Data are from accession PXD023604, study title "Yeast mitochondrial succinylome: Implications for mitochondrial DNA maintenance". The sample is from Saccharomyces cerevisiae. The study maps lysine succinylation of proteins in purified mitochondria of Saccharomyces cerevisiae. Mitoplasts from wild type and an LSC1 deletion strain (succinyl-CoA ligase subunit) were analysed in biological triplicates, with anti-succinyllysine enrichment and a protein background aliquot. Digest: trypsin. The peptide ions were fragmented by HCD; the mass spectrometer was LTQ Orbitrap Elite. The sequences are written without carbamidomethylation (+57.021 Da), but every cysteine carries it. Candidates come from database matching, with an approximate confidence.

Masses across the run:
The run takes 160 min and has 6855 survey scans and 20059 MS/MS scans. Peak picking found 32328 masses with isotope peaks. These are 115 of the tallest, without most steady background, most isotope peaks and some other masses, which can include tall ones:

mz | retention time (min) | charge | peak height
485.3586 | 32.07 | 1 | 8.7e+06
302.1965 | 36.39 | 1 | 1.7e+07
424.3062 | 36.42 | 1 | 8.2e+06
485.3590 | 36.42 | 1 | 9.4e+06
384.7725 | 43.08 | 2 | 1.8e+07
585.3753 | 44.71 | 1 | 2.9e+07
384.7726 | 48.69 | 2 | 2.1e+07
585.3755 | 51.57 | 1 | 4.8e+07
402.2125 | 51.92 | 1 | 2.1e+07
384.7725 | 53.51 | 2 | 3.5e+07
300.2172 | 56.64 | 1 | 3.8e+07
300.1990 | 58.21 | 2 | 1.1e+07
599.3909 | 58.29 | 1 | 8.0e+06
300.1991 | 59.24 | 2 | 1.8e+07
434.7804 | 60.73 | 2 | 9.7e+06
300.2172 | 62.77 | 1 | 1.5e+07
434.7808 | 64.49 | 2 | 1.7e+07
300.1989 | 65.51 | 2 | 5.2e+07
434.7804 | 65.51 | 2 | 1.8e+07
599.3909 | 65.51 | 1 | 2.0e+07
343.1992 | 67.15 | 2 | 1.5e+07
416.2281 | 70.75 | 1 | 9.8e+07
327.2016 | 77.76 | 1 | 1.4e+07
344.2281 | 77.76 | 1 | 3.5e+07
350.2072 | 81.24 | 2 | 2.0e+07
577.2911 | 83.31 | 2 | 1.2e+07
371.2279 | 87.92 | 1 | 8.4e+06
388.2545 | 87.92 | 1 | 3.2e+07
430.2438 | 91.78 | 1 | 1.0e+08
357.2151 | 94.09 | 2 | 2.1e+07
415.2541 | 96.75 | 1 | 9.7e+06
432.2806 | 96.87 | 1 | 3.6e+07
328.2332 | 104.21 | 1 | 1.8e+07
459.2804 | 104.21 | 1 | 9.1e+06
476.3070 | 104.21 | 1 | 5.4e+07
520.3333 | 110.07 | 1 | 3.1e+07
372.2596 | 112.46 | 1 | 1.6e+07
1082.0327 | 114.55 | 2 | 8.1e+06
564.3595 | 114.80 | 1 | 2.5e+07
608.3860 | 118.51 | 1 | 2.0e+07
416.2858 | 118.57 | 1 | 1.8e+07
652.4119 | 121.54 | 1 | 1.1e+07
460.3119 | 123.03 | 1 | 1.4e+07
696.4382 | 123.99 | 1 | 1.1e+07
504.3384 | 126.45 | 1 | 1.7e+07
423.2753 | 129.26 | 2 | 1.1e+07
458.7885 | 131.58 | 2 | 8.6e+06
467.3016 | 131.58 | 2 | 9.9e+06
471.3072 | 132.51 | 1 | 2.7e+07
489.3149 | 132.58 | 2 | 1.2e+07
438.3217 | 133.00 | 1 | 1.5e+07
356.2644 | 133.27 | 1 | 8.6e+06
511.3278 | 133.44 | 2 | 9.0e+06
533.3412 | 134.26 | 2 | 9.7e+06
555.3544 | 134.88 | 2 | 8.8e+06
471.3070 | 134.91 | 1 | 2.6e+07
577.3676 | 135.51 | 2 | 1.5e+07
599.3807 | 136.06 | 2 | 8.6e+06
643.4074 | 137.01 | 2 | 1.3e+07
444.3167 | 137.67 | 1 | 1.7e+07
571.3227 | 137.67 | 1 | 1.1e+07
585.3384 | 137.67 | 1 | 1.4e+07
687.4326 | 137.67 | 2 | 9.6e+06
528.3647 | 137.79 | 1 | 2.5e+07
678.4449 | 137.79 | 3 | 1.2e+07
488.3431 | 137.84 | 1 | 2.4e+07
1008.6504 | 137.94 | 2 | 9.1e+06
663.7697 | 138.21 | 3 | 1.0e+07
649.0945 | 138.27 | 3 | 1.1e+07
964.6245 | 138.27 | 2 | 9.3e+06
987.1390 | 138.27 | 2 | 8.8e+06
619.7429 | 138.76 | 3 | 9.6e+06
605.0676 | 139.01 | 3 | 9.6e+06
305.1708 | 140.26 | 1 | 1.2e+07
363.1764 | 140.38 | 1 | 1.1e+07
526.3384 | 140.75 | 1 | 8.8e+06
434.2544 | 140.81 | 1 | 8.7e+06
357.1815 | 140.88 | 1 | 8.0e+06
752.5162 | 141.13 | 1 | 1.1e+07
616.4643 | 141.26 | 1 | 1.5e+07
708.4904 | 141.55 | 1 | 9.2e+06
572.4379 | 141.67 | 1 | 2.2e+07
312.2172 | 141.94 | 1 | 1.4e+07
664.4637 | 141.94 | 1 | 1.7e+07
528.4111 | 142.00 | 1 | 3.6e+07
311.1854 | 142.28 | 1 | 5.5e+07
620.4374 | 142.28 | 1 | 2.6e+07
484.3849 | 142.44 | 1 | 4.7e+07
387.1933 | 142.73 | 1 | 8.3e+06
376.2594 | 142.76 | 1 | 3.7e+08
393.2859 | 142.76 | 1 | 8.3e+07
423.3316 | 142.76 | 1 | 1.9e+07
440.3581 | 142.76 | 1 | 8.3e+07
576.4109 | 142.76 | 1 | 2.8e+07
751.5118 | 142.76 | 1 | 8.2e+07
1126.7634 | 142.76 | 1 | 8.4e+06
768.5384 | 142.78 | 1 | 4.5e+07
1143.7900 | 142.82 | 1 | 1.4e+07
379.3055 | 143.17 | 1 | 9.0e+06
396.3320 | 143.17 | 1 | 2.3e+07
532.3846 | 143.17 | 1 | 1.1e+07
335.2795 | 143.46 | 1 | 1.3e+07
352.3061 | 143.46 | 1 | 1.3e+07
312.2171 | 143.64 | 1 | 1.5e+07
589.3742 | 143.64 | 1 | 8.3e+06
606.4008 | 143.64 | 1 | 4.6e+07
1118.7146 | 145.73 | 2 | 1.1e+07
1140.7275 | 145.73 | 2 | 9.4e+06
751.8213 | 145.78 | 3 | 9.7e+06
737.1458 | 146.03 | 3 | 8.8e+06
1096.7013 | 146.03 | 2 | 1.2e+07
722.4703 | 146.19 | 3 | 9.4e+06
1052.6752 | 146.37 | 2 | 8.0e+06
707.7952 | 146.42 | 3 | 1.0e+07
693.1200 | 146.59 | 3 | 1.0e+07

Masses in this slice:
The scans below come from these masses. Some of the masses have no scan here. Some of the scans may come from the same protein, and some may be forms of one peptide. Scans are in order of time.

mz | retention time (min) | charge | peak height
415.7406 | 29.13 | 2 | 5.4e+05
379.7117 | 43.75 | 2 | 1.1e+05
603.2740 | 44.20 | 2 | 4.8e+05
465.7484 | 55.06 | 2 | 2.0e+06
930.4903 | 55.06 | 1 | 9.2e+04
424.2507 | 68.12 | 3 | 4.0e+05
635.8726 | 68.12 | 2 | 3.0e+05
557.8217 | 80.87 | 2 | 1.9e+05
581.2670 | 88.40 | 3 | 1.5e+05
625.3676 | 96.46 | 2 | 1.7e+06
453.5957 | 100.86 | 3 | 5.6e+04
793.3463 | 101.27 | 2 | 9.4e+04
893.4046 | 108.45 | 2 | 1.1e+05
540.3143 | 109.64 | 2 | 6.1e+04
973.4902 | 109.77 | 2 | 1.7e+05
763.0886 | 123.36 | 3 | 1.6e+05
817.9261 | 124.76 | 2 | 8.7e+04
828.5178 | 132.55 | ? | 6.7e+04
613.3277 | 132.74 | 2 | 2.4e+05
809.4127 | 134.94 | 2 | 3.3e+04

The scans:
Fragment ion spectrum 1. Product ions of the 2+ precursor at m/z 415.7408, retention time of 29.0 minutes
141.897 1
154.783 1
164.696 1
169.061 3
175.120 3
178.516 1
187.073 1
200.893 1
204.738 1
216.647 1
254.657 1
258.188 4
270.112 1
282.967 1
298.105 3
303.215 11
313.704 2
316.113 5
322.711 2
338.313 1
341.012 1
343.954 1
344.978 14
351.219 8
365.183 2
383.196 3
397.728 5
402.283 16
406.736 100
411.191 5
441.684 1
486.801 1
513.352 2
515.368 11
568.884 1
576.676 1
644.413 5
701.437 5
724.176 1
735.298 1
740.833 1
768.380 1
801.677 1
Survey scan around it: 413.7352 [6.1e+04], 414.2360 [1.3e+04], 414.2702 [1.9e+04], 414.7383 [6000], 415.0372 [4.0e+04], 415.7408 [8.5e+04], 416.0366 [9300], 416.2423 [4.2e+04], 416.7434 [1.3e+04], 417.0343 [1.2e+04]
Ion assignments:
175.120	y1
303.215	y2
402.283	y3
515.368	y4
258.188	y4 2+
644.413	y5
322.711	y5 2+
701.437	y6
351.219	y6 2+
187.073	b2
316.113	b3
313.704	y5-H2O 2+
169.061	b2-H2O
298.105	b3-H2O
411.191	b4-H2O
406.736	parent-H2O 2+
Rank 1: EGELVKR
Match confidence: firm
Source protein: ATP synthase subunit alpha, mitochondrial (ATP1, P07251)

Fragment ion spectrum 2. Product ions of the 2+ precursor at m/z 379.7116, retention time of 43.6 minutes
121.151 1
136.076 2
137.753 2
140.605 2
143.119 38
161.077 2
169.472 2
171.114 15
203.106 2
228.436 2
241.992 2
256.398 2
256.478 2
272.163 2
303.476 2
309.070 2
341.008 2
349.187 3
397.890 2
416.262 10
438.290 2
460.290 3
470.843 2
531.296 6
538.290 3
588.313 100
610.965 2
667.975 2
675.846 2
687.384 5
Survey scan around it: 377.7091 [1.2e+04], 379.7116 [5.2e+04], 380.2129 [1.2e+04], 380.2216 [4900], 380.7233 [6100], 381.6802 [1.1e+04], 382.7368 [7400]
Ion assignments:
416.262	y4
531.296	y5
588.313	y6
687.384	y7
171.114	b2
143.119	a2
Rank 1: AVGDGIAR
Match confidence: firm
Source protein: ATP synthase subunit alpha, mitochondrial (ATP1, P07251)

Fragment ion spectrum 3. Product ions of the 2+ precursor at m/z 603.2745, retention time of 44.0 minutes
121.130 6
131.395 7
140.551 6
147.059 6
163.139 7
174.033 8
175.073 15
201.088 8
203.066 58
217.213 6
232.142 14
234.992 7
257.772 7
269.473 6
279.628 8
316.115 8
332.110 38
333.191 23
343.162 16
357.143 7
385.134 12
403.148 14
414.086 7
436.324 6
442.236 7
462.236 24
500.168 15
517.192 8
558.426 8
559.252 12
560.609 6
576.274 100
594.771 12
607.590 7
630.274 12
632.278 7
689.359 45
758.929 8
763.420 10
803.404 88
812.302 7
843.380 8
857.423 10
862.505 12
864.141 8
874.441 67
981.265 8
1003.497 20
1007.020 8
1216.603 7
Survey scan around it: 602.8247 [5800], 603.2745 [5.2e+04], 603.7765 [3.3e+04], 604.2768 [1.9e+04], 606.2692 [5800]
Ion assignments:
232.142	y2
333.191	y3
462.236	y4
576.274	y5
689.359	y6
803.404	y7
874.441	y8
1003.497	y9
203.066	b2
332.110	b3
403.148	b4
517.192	b5
630.274	b6
559.252	y5-NH3
857.423	y8-NH3
385.134	b4-H2O
500.168	b5-NH3
175.073	a2
594.771	parent-NH3 2+
201.088	int EA
316.115	int DEA
Rank 1: SDEANLNETGR
Match confidence: firm
Source protein: ATP synthase subunit alpha, mitochondrial (ATP1, P07251)

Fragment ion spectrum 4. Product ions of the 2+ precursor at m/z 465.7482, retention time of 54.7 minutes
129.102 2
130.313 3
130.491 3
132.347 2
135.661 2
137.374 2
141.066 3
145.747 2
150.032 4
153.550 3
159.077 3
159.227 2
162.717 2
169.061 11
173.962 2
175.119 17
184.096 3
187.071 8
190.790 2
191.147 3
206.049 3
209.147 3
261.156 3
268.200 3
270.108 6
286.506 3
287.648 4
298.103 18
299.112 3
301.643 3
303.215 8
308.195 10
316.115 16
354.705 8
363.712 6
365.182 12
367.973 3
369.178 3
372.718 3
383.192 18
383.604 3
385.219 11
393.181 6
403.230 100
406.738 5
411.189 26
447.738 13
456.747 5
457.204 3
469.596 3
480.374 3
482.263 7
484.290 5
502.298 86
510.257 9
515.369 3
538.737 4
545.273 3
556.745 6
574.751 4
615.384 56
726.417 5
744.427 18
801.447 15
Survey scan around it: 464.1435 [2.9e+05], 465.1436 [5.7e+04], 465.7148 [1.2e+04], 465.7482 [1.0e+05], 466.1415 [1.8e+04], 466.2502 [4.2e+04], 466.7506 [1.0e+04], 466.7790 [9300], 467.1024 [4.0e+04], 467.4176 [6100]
Against scan 1, this peptide measures about 100.01 Da heavier. Recurring here: that scan's b2, b3 and y1. Moved by the same mass, divided by the ion's charge: that scan's y2 to 403.230, y3 to 502.298, y4 to 615.384, y4 2+ to 308.195, y5 to 744.427.
Ion assignments:
175.119	y1
403.230	y2
502.298	y3
615.384	y4
308.195	y4 2+
744.427	y5
372.718	y5 2+
801.447	y6
187.071	b2
316.115	b3
385.219	y2-H2O
484.290	y3-H2O
726.417	y5-H2O
363.712	y5-H2O 2+
169.061	b2-H2O
298.103	b3-H2O
411.189	b4-H2O
510.257	b5-H2O
159.077	a2
456.747	parent-H2O 2+
Rank 1: EGELVK(+100.02)R
Match confidence: firm
Source protein: ATP synthase subunit alpha, mitochondrial (ATP1, P07251)

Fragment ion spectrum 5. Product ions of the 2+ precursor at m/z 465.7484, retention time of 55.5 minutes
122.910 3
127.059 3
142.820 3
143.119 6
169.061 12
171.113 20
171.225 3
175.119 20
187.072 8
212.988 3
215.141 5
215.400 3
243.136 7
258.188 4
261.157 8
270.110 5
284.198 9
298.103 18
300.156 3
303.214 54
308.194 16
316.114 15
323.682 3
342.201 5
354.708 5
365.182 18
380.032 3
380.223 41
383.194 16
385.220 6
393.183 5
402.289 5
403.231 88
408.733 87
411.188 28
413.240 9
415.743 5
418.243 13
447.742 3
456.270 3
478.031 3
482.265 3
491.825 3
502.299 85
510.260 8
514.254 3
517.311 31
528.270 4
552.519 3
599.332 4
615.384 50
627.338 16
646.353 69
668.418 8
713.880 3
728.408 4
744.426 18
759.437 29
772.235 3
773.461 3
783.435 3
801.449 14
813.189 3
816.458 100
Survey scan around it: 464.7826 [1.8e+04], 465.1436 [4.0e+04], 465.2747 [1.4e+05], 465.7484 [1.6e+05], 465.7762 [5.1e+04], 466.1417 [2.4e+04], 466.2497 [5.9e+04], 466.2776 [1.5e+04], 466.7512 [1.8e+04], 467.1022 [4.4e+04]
The same precursor as scan 4. The peaks in common include scan 4's b3, y1, y2, y3, y4, y4 2+, y5 and y6.
Ion assignments:
175.119	y1
403.231	y2
502.299	y3
615.384	y4
308.194	y4 2+
744.426	y5
801.449	y6
187.072	b2
316.114	b3
528.270	b5
385.220	y2-H2O
783.435	y6-H2O
169.061	b2-H2O
298.103	b3-H2O
411.188	b4-H2O
510.260	b5-H2O
300.156	int GEL
342.201	int ELV
Rank 1: EGELVK(+100.02)R
Match confidence: firm
Source protein: ATP synthase subunit alpha, mitochondrial (ATP1, P07251)
Another precursor seems to contribute: IGLEVDKR, 2+, precursor 465.27. Ions: b2 171.113, b3 284.198, y2 303.214, b4 413.240, y3 418.243, y4 517.311, b6 627.338, y5 646.353, y6 759.437, y7 816.458

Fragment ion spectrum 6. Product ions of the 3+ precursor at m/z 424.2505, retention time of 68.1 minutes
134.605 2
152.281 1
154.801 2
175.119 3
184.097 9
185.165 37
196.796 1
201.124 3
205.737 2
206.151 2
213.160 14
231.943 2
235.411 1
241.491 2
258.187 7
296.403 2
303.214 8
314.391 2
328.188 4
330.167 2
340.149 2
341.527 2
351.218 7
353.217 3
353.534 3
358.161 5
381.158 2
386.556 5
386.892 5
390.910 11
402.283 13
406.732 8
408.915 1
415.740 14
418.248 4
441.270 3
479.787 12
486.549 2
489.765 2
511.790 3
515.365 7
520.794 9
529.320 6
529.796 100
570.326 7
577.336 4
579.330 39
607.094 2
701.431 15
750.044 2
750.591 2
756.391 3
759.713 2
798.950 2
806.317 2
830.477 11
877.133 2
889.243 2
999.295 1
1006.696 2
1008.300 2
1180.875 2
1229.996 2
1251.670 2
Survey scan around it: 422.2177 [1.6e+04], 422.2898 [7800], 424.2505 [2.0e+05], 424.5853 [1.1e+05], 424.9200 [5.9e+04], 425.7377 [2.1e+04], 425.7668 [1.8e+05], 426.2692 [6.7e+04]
Compared with scan 1, this peptide measures about 440.26 Da heavier. The peaks in common include that scan's y1, y2, y3, y4, y4 2+, y6 and y6 2+.
Ion assignments:
175.119	y1
303.214	y2
402.283	y3
515.365	y4
258.187	y4 2+
701.431	y6
351.218	y6 2+
830.477	y7
415.740	y7 2+
529.796	y8 2+
353.534	y8 3+
579.330	y9 2+
386.556	y9 3+
213.160	b2
441.270	b3
406.732	y7-H2O 2+
520.794	y8-H2O 2+
570.326	y9-H2O 2+
185.165	a2
418.248	parent-H2O 3+
328.188	int VK(+100.02)
330.167	int K(+100.02)E-CO
340.149	int K(+100.02)E-H2O
358.161	int K(+100.02)E
386.892	y9 3+ isotope
Rank 1: LVK(+100.02)EGELVKR
Match confidence: firm
Source protein: ATP synthase subunit alpha, mitochondrial (ATP1, P07251)

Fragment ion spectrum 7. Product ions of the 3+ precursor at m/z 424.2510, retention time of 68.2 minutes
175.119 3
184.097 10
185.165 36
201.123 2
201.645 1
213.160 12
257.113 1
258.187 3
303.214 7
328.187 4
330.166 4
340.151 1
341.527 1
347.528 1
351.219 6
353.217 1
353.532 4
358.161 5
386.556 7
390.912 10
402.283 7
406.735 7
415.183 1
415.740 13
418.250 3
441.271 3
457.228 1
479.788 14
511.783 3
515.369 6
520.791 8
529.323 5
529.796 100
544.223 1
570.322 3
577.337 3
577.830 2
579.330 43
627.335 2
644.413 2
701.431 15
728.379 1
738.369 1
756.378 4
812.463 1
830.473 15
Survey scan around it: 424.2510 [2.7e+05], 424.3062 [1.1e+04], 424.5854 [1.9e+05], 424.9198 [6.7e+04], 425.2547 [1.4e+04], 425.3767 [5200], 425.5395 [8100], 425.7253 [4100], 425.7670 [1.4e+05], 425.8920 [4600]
The same precursor as scan 6 and at about the same time. Shared peaks include scan 6's y6, y6 2+, y7, y7 2+, y8 2+, y8 3+, y9 2+ and y9 3+.
Ion assignments:
175.119	y1
303.214	y2
402.283	y3
201.645	y3 2+
515.369	y4
258.187	y4 2+
644.413	y5
701.431	y6
351.219	y6 2+
830.473	y7
415.740	y7 2+
529.796	y8 2+
353.532	y8 3+
579.330	y9 2+
386.556	y9 3+
213.160	b2
441.271	b3
627.335	b5
756.378	b6
812.463	y7-H2O
406.735	y7-H2O 2+
520.791	y8-H2O 2+
738.369	b6-H2O
185.165	a2
728.379	a6
418.250	parent-H2O 3+
328.187	int VK(+100.02)
330.166	int K(+100.02)E-CO
340.151	int K(+100.02)E-H2O
358.161	int K(+100.02)E
415.183	int K(+100.02)EG
457.228	int VK(+100.02)E
544.223	int K(+100.02)EGE
Rank 1: LVK(+100.02)EGELVKR
Match confidence: firm
Source protein: ATP synthase subunit alpha, mitochondrial (ATP1, P07251)

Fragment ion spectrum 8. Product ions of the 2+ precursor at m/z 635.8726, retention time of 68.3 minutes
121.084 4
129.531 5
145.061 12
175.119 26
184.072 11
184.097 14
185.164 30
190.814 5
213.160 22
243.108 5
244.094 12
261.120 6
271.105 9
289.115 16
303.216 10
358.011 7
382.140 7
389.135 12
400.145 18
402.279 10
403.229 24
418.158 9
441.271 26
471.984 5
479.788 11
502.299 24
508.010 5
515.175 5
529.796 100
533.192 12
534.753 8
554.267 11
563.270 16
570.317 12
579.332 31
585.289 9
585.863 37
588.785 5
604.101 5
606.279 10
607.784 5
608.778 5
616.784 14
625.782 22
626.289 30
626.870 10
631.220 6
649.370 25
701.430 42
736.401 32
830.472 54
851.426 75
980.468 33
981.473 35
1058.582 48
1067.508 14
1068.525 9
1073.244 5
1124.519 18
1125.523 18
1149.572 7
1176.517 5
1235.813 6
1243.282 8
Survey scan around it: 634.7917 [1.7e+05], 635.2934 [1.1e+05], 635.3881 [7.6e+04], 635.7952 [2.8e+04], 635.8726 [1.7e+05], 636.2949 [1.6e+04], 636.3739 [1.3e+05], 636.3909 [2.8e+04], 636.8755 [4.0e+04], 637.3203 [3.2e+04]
Same neutral mass as scan 7, in a different charge state and at about the same time. The peaks in common include scan 7's b3, y1, y2, y3, y6, y7, y8 2+ and y9 2+.
Ion assignments:
175.119	y1
303.216	y2
402.279	y3
701.430	y6
830.472	y7
1058.582	y8
529.796	y8 2+
579.332	y9 2+
213.160	b2
441.271	b3
570.317	b4
185.164	a2
626.870	parent-H2O 2+
Rank 1: LVK(+100.02)EGELVKR
Match confidence: firm
Source protein: ATP synthase subunit alpha, mitochondrial (ATP1, P07251)

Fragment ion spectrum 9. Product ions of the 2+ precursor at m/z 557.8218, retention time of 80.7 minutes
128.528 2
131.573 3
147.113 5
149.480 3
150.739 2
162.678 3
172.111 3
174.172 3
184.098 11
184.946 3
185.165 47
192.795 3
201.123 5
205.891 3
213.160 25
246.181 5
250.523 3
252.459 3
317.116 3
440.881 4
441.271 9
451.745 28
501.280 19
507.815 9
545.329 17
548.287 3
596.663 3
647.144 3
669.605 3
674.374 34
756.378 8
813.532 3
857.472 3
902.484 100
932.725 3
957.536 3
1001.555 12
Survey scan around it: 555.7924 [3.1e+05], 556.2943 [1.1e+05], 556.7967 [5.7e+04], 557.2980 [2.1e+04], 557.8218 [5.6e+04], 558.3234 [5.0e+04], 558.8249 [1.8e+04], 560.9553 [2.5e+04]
Against scan 6, this peptide measures about 156.10 Da lighter. Shared peaks include that scan's b2 and b3. Shifted by that mass, divided by the ion's charge: scan 6's y2 to 147.113 (y1 here), y3 to 246.181 (y2 here), y6 to 545.329 (y5 here), y7 to 674.374 (y6 here), y8 2+ to 451.745 (y7 2+ here).
Ion assignments:
147.113	y1
246.181	y2
545.329	y5
674.374	y6
902.484	y7
451.745	y7 2+
1001.555	y8
501.280	y8 2+
213.160	b2
441.271	b3
756.378	b6
185.165	a2
Rank 1: LVK(+100.02)EGELVK
Match confidence: firm
Source protein: ATP synthase subunit alpha, mitochondrial (ATP1, P07251)

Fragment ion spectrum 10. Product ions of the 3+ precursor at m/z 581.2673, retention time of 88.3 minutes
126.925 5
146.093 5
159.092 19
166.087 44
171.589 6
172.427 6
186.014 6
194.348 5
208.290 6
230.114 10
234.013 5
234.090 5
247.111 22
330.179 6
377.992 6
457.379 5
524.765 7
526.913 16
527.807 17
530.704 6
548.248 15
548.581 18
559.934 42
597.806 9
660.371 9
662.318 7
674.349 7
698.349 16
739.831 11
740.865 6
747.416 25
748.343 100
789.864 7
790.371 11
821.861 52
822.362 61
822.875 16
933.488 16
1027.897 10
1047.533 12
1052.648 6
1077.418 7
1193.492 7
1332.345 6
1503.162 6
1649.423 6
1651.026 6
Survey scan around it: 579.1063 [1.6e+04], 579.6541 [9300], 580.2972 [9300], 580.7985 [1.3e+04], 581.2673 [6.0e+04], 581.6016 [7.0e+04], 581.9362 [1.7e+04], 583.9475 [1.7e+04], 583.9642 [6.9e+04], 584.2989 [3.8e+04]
Ion assignments:
660.371	y4
933.488	y6
1047.533	y7
597.806	y8 2+
662.318	y9 2+
748.343	y11 2+
821.861	y12 2+
548.248	y12 3+
247.111	b2
739.831	y11-NH3 2+
789.864	y12-CH4SO 2+
559.934	parent-CH4SO 3+
159.092	W immonium
548.581	y12 3+ isotope
790.371	y12-CH4SO 2+ isotope
822.362	y12 2+ isotope
Rank 1: VM(+15.99)GDEFNWSEKK(+100.02)R
Match confidence: tentative
Lower-ranked matches: VM(+15.99)GDEFNWSEK(+100.02)KR [tentative]
Source protein: Glycerol-3-phosphate dehydrogenase, mitochondrial (GUT2, P32191)

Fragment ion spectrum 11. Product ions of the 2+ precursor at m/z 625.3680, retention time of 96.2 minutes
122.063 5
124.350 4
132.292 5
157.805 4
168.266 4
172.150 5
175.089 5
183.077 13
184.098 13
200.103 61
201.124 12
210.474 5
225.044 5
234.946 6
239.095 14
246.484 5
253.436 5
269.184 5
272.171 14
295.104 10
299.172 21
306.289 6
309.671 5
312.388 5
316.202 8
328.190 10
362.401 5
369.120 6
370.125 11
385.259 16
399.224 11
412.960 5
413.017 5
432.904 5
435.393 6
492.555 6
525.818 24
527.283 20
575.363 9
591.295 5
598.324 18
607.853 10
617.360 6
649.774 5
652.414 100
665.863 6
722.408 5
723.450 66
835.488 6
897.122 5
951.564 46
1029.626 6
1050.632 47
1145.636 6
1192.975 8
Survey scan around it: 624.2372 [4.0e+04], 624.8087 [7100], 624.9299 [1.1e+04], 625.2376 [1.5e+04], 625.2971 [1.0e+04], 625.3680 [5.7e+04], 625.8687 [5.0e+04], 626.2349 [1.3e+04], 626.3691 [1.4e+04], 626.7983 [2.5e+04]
Ion assignments:
272.171	y2
385.259	y3
652.414	y6
723.450	y7
951.564	y8
1050.632	y9
525.818	y9 2+
200.103	b2
299.172	b3
527.283	b4
598.324	b5
183.077	b2-NH3
328.190	int VK(+100.02)
399.224	int VK(+100.02)A
Rank 1: AQVK(+100.02)APGILPR
Match confidence: firm
Source protein: ATP synthase subunit alpha, mitochondrial (ATP1, P07251)

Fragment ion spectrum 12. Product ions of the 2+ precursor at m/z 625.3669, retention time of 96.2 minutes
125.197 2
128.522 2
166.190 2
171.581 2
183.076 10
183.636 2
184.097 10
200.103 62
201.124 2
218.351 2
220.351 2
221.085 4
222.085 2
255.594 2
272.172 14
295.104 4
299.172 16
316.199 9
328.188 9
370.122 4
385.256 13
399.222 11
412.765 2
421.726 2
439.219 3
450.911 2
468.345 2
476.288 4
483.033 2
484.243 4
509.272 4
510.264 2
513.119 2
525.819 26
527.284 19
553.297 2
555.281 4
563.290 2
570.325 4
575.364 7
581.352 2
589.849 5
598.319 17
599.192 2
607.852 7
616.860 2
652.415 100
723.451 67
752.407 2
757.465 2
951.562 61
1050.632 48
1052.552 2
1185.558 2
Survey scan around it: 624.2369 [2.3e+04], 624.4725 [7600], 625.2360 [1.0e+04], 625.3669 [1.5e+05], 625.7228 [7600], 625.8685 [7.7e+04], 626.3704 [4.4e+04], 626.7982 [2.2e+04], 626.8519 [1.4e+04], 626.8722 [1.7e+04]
The same precursor as scan 11 and at about the same time. Recurring here: scan 11's b5, y2, y3, y6, y7, y8, y9 and y9 2+.
Ion assignments:
272.172	y2
385.256	y3
652.415	y6
723.451	y7
951.562	y8
476.288	y8 2+
1050.632	y9
525.819	y9 2+
589.849	y10 2+
200.103	b2
299.172	b3
527.284	b4
598.319	b5
183.076	b2-NH3
509.272	b4-H2O
570.325	a5
616.860	parent-NH3 2+
328.188	int VK(+100.02)
399.222	int VK(+100.02)A
Rank 1: AQVK(+100.02)APGILPR
Match confidence: firm
Source protein: ATP synthase subunit alpha, mitochondrial (ATP1, P07251)

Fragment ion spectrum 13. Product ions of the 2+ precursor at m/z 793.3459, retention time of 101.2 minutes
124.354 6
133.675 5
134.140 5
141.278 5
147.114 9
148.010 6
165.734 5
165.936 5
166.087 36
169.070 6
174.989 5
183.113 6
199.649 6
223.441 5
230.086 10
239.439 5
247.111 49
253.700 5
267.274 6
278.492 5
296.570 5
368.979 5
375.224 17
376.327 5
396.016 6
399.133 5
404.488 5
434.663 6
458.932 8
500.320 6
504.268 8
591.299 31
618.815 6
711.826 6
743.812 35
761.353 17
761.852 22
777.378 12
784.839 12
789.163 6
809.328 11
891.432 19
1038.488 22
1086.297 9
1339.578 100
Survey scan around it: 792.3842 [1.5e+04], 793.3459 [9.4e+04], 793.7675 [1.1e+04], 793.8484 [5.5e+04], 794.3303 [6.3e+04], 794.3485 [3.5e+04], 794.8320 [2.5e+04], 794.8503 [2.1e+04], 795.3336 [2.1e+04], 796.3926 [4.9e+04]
Ion assignments:
147.114	y1
375.224	y2
504.268	y3
591.299	y4
777.378	y5
891.432	y6
1038.488	y7
1339.578	y10
743.812	y11 2+
247.111	b2
183.113	b2-CH4SO
784.839	parent-NH3 2+
Rank 1: VM(+15.99)GDEFNWSEK(+100.02)K
Match confidence: good
Source protein: Glycerol-3-phosphate dehydrogenase, mitochondrial (GUT2, P32191)

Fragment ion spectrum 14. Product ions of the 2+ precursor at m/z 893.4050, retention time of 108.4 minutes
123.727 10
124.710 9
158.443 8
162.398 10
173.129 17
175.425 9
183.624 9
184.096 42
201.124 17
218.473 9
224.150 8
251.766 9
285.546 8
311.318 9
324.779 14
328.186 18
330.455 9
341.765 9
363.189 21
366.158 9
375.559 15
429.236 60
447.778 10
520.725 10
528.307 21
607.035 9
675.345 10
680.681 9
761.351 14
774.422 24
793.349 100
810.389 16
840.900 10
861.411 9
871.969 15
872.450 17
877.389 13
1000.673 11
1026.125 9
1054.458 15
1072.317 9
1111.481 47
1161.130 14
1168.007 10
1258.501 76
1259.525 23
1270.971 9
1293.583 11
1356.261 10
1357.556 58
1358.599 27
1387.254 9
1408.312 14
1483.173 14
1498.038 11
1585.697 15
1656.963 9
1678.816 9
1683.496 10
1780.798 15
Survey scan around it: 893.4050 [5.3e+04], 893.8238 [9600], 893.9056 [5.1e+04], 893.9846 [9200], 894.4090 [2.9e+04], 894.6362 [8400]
Ion assignments:
363.189	y3
810.389	y6
1054.458	y8
1111.481	y9
1258.501	y10
1357.556	y11
1585.697	y12
793.349	y12 2+
201.124	b2
429.236	b3
528.307	b4
675.345	b5
1293.583	y11-CH4SO
761.351	y12-CH4SO 2+
173.129	a2
861.411	parent-CH4SO 2+
328.186	int VK(+100.02)
Rank 1: TVK(+100.02)VM(+15.99)GDEFNWSEK
Match confidence: good
Source protein: Glycerol-3-phosphate dehydrogenase, mitochondrial (GUT2, P32191)

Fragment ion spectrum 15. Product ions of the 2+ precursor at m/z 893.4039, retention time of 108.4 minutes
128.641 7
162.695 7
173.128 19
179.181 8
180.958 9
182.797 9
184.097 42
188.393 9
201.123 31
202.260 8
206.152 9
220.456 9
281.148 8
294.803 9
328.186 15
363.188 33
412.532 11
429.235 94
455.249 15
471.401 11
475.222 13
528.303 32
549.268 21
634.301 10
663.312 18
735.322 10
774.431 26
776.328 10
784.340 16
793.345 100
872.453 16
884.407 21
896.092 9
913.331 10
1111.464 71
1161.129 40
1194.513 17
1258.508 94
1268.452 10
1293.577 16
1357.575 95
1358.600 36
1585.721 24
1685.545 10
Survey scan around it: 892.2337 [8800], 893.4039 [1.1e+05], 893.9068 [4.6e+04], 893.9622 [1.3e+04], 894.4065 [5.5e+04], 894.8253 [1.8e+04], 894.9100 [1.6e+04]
The same precursor as scan 14 and at about the same time. Shared peaks include that scan's b2, b3, b4, y3, y9, y10, y11 and y12 2+.
Ion assignments:
363.188	y3
549.268	y4
663.312	y5
1111.464	y9
1258.508	y10
1357.575	y11
793.345	y12 2+
201.123	b2
429.235	b3
528.303	b4
1194.513	y10-CH4SO
1293.577	y11-CH4SO
784.340	y12-H2O 2+
173.128	a2
884.407	parent-H2O 2+
328.186	int VK(+100.02)
475.222	int K(+100.02)VM(+15.99)
Rank 1: TVK(+100.02)VM(+15.99)GDEFNWSEK
Match confidence: good
Source protein: Glycerol-3-phosphate dehydrogenase, mitochondrial (GUT2, P32191)

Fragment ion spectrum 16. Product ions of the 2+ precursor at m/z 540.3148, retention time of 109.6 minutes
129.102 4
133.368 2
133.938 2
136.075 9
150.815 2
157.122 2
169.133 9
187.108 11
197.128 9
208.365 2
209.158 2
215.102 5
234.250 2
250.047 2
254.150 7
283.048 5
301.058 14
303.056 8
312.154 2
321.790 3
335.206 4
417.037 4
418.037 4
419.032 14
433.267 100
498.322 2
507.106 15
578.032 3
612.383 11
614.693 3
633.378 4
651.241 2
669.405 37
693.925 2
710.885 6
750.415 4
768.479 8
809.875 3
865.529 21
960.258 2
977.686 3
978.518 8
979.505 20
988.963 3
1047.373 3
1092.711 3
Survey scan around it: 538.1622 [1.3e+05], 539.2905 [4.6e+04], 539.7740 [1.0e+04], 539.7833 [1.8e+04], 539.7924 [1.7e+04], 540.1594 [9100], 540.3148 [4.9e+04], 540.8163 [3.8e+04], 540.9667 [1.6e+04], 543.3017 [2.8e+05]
Ion assignments:
612.383	y6
669.405	y7
335.206	y7 2+
768.479	y8
865.529	y9
433.267	y9 2+
215.102	b2
312.154	b3
187.108	a2
169.133	int VP-CO
197.128	int VP
254.150	int PVG
Rank 1: DVPVGPGLLGR
Match confidence: fair
Source protein: ATP synthase subunit alpha, mitochondrial (ATP1, P07251), if the peptide is right

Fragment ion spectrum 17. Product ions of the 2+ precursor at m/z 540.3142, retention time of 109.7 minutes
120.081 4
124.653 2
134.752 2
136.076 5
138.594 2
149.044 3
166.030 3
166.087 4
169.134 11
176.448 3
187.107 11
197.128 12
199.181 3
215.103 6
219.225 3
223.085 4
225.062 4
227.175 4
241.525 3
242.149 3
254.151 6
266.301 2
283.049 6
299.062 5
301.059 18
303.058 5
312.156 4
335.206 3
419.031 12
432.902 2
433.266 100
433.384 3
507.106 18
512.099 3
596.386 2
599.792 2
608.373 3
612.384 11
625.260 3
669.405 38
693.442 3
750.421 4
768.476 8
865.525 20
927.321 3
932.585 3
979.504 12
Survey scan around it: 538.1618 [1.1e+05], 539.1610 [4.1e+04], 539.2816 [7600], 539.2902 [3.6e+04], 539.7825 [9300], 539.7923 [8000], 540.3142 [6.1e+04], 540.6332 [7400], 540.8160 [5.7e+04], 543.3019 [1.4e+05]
Ion assignments:
612.384	y6
669.405	y7
335.206	y7 2+
768.476	y8
865.525	y9
433.266	y9 2+
215.103	b2
312.156	b3
187.107	a2
169.134	int VP-CO
197.128	int VP
199.181	int LL-CO
227.175	int LL
254.151	int PVG
Rank 1: DVPVGPGLLGR
Match confidence: fair
Source protein: ATP synthase subunit alpha, mitochondrial (ATP1, P07251), if the peptide is right

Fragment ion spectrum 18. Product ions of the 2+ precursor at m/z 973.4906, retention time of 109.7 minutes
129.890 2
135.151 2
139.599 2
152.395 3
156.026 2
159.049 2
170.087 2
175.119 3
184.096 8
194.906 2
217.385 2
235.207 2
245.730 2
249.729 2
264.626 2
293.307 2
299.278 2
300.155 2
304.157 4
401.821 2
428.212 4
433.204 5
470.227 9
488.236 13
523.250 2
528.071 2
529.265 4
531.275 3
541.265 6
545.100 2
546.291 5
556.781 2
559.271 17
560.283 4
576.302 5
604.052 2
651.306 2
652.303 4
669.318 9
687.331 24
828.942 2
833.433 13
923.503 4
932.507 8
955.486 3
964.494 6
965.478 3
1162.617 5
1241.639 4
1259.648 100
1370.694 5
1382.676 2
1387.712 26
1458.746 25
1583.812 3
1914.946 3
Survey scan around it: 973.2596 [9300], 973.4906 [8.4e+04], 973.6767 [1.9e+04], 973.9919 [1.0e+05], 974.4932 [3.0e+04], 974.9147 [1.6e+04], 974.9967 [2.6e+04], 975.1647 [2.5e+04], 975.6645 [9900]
Ion assignments:
175.119	y1
304.157	y2
433.204	y3
546.291	y4
833.433	y7
932.507	y8
531.275	y9 2+
1259.648	y11
1387.712	y12
1458.746	y13
488.236	b4
559.271	b5
687.331	b6
529.265	y4-NH3
1241.639	y11-H2O
1370.694	y12-NH3
470.227	b4-H2O
541.265	b5-H2O
669.318	b6-H2O
1382.676	b13-H2O
964.494	parent-H2O 2+
300.155	int K(+100.02)A
428.212	int K(+100.02)AQ
Rank 1: ASTK(+100.02)AQPTEVSSILEER
Match confidence: good
Source protein: ATP synthase subunit alpha, mitochondrial (ATP1, P07251)

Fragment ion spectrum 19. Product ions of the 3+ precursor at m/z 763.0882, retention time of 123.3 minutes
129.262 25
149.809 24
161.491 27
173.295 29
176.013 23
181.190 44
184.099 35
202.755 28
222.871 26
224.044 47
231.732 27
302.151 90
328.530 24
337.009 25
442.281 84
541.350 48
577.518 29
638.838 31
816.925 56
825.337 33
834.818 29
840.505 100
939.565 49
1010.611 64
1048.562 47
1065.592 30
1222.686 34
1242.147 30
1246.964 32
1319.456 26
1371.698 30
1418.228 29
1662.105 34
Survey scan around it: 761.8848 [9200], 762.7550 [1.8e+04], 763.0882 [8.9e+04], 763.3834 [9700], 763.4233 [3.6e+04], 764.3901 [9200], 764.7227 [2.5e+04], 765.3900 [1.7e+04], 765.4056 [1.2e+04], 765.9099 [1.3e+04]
Ion assignments:
442.281	y4
541.350	y5
840.505	y8
939.565	y9
1010.611	y10
1048.562	b10
638.838	b11 2+
816.925	b15 2+
Rank 1: SVHEPVQTGLK(+100.02)AVDALVPIGR picked at isotope +1
Match confidence: tentative
Source protein: ATP synthase subunit alpha, mitochondrial (ATP1, P07251), if the peptide is right

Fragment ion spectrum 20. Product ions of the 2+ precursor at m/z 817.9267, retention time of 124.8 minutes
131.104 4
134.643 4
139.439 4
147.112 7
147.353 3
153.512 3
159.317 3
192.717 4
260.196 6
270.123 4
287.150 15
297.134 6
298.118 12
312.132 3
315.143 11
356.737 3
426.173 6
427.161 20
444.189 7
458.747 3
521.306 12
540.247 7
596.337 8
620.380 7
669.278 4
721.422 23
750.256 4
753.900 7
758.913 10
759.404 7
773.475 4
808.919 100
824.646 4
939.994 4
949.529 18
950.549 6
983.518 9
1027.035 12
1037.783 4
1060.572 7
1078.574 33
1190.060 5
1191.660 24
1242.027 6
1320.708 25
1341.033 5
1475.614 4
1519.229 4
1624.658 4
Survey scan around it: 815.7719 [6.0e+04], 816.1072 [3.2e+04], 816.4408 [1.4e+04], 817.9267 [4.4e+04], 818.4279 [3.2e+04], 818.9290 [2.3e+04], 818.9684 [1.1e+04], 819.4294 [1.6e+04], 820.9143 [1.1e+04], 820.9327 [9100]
Ion assignments:
147.112	y1
260.196	y2
521.306	y4
620.380	y5
721.422	y6
949.529	y7
1078.574	y8
1191.660	y9
596.337	y9 2+
1320.708	y10
753.900	y11 2+
315.143	b2
444.189	b3
1060.572	y8-H2O
297.134	b2-H2O
298.118	b2-NH3
426.173	b3-H2O
427.161	b3-NH3
540.247	b4-NH3
669.278	b5-NH3
287.150	a2
808.919	parent-H2O 2+
Rank 1: QWELEK(+100.02)TVNFIK
Match confidence: firm
Source protein: Glycerol-3-phosphate dehydrogenase, mitochondrial (GUT2, P32191)

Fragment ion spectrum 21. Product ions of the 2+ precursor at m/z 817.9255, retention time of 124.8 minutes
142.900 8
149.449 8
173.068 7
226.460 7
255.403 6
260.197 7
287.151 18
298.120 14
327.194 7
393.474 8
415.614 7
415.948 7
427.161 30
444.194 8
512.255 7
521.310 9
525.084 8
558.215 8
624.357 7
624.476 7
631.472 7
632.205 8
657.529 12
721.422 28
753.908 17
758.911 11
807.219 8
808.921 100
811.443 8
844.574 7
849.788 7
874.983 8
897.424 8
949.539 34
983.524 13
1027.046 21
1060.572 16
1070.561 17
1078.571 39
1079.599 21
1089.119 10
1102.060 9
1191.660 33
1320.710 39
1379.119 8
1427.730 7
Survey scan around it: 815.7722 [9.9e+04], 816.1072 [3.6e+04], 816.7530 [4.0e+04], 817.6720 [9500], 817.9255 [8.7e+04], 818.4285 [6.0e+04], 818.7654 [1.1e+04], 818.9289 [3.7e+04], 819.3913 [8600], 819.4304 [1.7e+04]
Same precursor as scan 20 and at about the same time. The peaks in common include that scan's y2, y4, y6, y7, y8, y9, y10 and y11 2+.
Ion assignments:
260.197	y2
521.310	y4
721.422	y6
949.539	y7
1078.571	y8
1191.660	y9
1320.710	y10
753.908	y11 2+
444.194	b3
1060.572	y8-H2O
298.120	b2-NH3
427.161	b3-NH3
287.151	a2
808.921	parent-H2O 2+
Rank 1: QWELEK(+100.02)TVNFIK
Match confidence: firm
Source protein: Glycerol-3-phosphate dehydrogenase, mitochondrial (GUT2, P32191)

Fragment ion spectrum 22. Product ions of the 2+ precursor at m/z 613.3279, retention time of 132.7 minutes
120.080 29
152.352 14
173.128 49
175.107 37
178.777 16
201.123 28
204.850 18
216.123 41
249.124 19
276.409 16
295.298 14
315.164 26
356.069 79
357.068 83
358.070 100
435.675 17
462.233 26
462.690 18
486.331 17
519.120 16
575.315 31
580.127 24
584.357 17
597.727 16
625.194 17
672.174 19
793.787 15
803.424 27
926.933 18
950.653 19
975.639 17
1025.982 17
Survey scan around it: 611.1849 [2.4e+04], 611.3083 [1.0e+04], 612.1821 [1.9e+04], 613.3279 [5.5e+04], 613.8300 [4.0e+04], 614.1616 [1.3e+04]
Ion assignments:
175.107	y2
201.123	b2
315.164	b3
462.233	b4
575.315	b5
803.424	b6
173.128	a2
120.080	F immonium
Rank 1: TVNFIK(+100.02)TFGV
Match confidence: firm
Source protein: Glycerol-3-phosphate dehydrogenase, mitochondrial (GUT2, P32191)

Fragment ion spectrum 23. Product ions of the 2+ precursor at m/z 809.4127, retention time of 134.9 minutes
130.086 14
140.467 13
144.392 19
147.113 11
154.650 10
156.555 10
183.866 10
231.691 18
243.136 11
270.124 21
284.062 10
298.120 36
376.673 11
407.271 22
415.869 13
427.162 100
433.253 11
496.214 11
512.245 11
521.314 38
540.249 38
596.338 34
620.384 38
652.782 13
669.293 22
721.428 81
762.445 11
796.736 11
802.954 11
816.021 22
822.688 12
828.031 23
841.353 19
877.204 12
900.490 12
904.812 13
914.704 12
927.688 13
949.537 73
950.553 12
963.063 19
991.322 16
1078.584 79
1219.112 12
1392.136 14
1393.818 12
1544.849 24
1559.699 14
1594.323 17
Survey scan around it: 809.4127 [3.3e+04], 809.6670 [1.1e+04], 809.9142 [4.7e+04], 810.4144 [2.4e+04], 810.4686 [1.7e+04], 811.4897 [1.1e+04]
Compared with scan 21, this peptide measures about 17.03 Da lighter. Recurring here: scan 21's y4, y6, y7 and y8. Shifted by that mass: that scan's b3 to 427.162.
Ion assignments:
147.113	y1
407.271	y3
521.314	y4
620.384	y5
721.428	y6
949.537	y7
1078.584	y8
596.338	y9 2+
298.120	b2
427.162	b3
540.249	b4
669.293	b5
130.086	y1-NH3
270.124	a2
243.136	int EL
Rank 1: (-17.03)-QWELEK(+100.02)TVNFIK
Match confidence: firm
Source protein: Glycerol-3-phosphate dehydrogenase, mitochondrial (GUT2, P32191)

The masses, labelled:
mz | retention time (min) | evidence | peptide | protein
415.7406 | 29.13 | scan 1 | EGELVKR | ATP1
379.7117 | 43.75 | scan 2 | AVGDGIAR | ATP1
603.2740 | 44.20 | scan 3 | SDEANLNETGR | ATP1
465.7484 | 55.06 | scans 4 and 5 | EGELVK(+100.02)R | ATP1
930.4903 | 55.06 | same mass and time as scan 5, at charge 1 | EGELVK(+100.02)R | ATP1
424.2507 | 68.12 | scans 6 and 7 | LVK(+100.02)EGELVKR | ATP1
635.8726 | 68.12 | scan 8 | LVK(+100.02)EGELVKR | ATP1
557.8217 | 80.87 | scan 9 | LVK(+100.02)EGELVK | ATP1
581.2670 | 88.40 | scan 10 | VM(+15.99)GDEFNWSEKK(+100.02)R (site uncertain) | GUT2
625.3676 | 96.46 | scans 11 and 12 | AQVK(+100.02)APGILPR | ATP1
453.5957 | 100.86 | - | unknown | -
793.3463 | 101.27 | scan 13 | VM(+15.99)GDEFNWSEK(+100.02)K | GUT2
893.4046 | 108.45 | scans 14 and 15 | TVK(+100.02)VM(+15.99)GDEFNWSEK | GUT2
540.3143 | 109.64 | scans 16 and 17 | DVPVGPGLLGR (uncertain) | ATP1, if the peptide is right
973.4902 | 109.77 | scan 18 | ASTK(+100.02)AQPTEVSSILEER | ATP1
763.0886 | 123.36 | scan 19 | SVHEPVQTGLK(+100.02)AVDALVPIGR picked at isotope +1 (only a guess) | ATP1, if the peptide is right
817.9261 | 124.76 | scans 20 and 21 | QWELEK(+100.02)TVNFIK | GUT2
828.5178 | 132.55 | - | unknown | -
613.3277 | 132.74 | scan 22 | TVNFIK(+100.02)TFGV | GUT2
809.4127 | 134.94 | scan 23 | (-17.03)-QWELEK(+100.02)TVNFIK | GUT2

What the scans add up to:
- Scans 1, 2, 3, 4, 5, 6, 7, 8, 9, 11, 12 and 18: 7 peptides of ATP synthase subunit alpha, mitochondrial (ATP1, P07251). These scans cover residues 36-52, 57-67, 70-77, 118-127 and 166-176 of its 545 residues. Scans 16, 17 and 19 may belong here too.
- Scans 10, 13, 14, 15, 20, 21, 22 and 23: 5 peptides of Glycerol-3-phosphate dehydrogenase, mitochondrial (GUT2, P32191). These scans cover residues 618-649 of its 649 residues.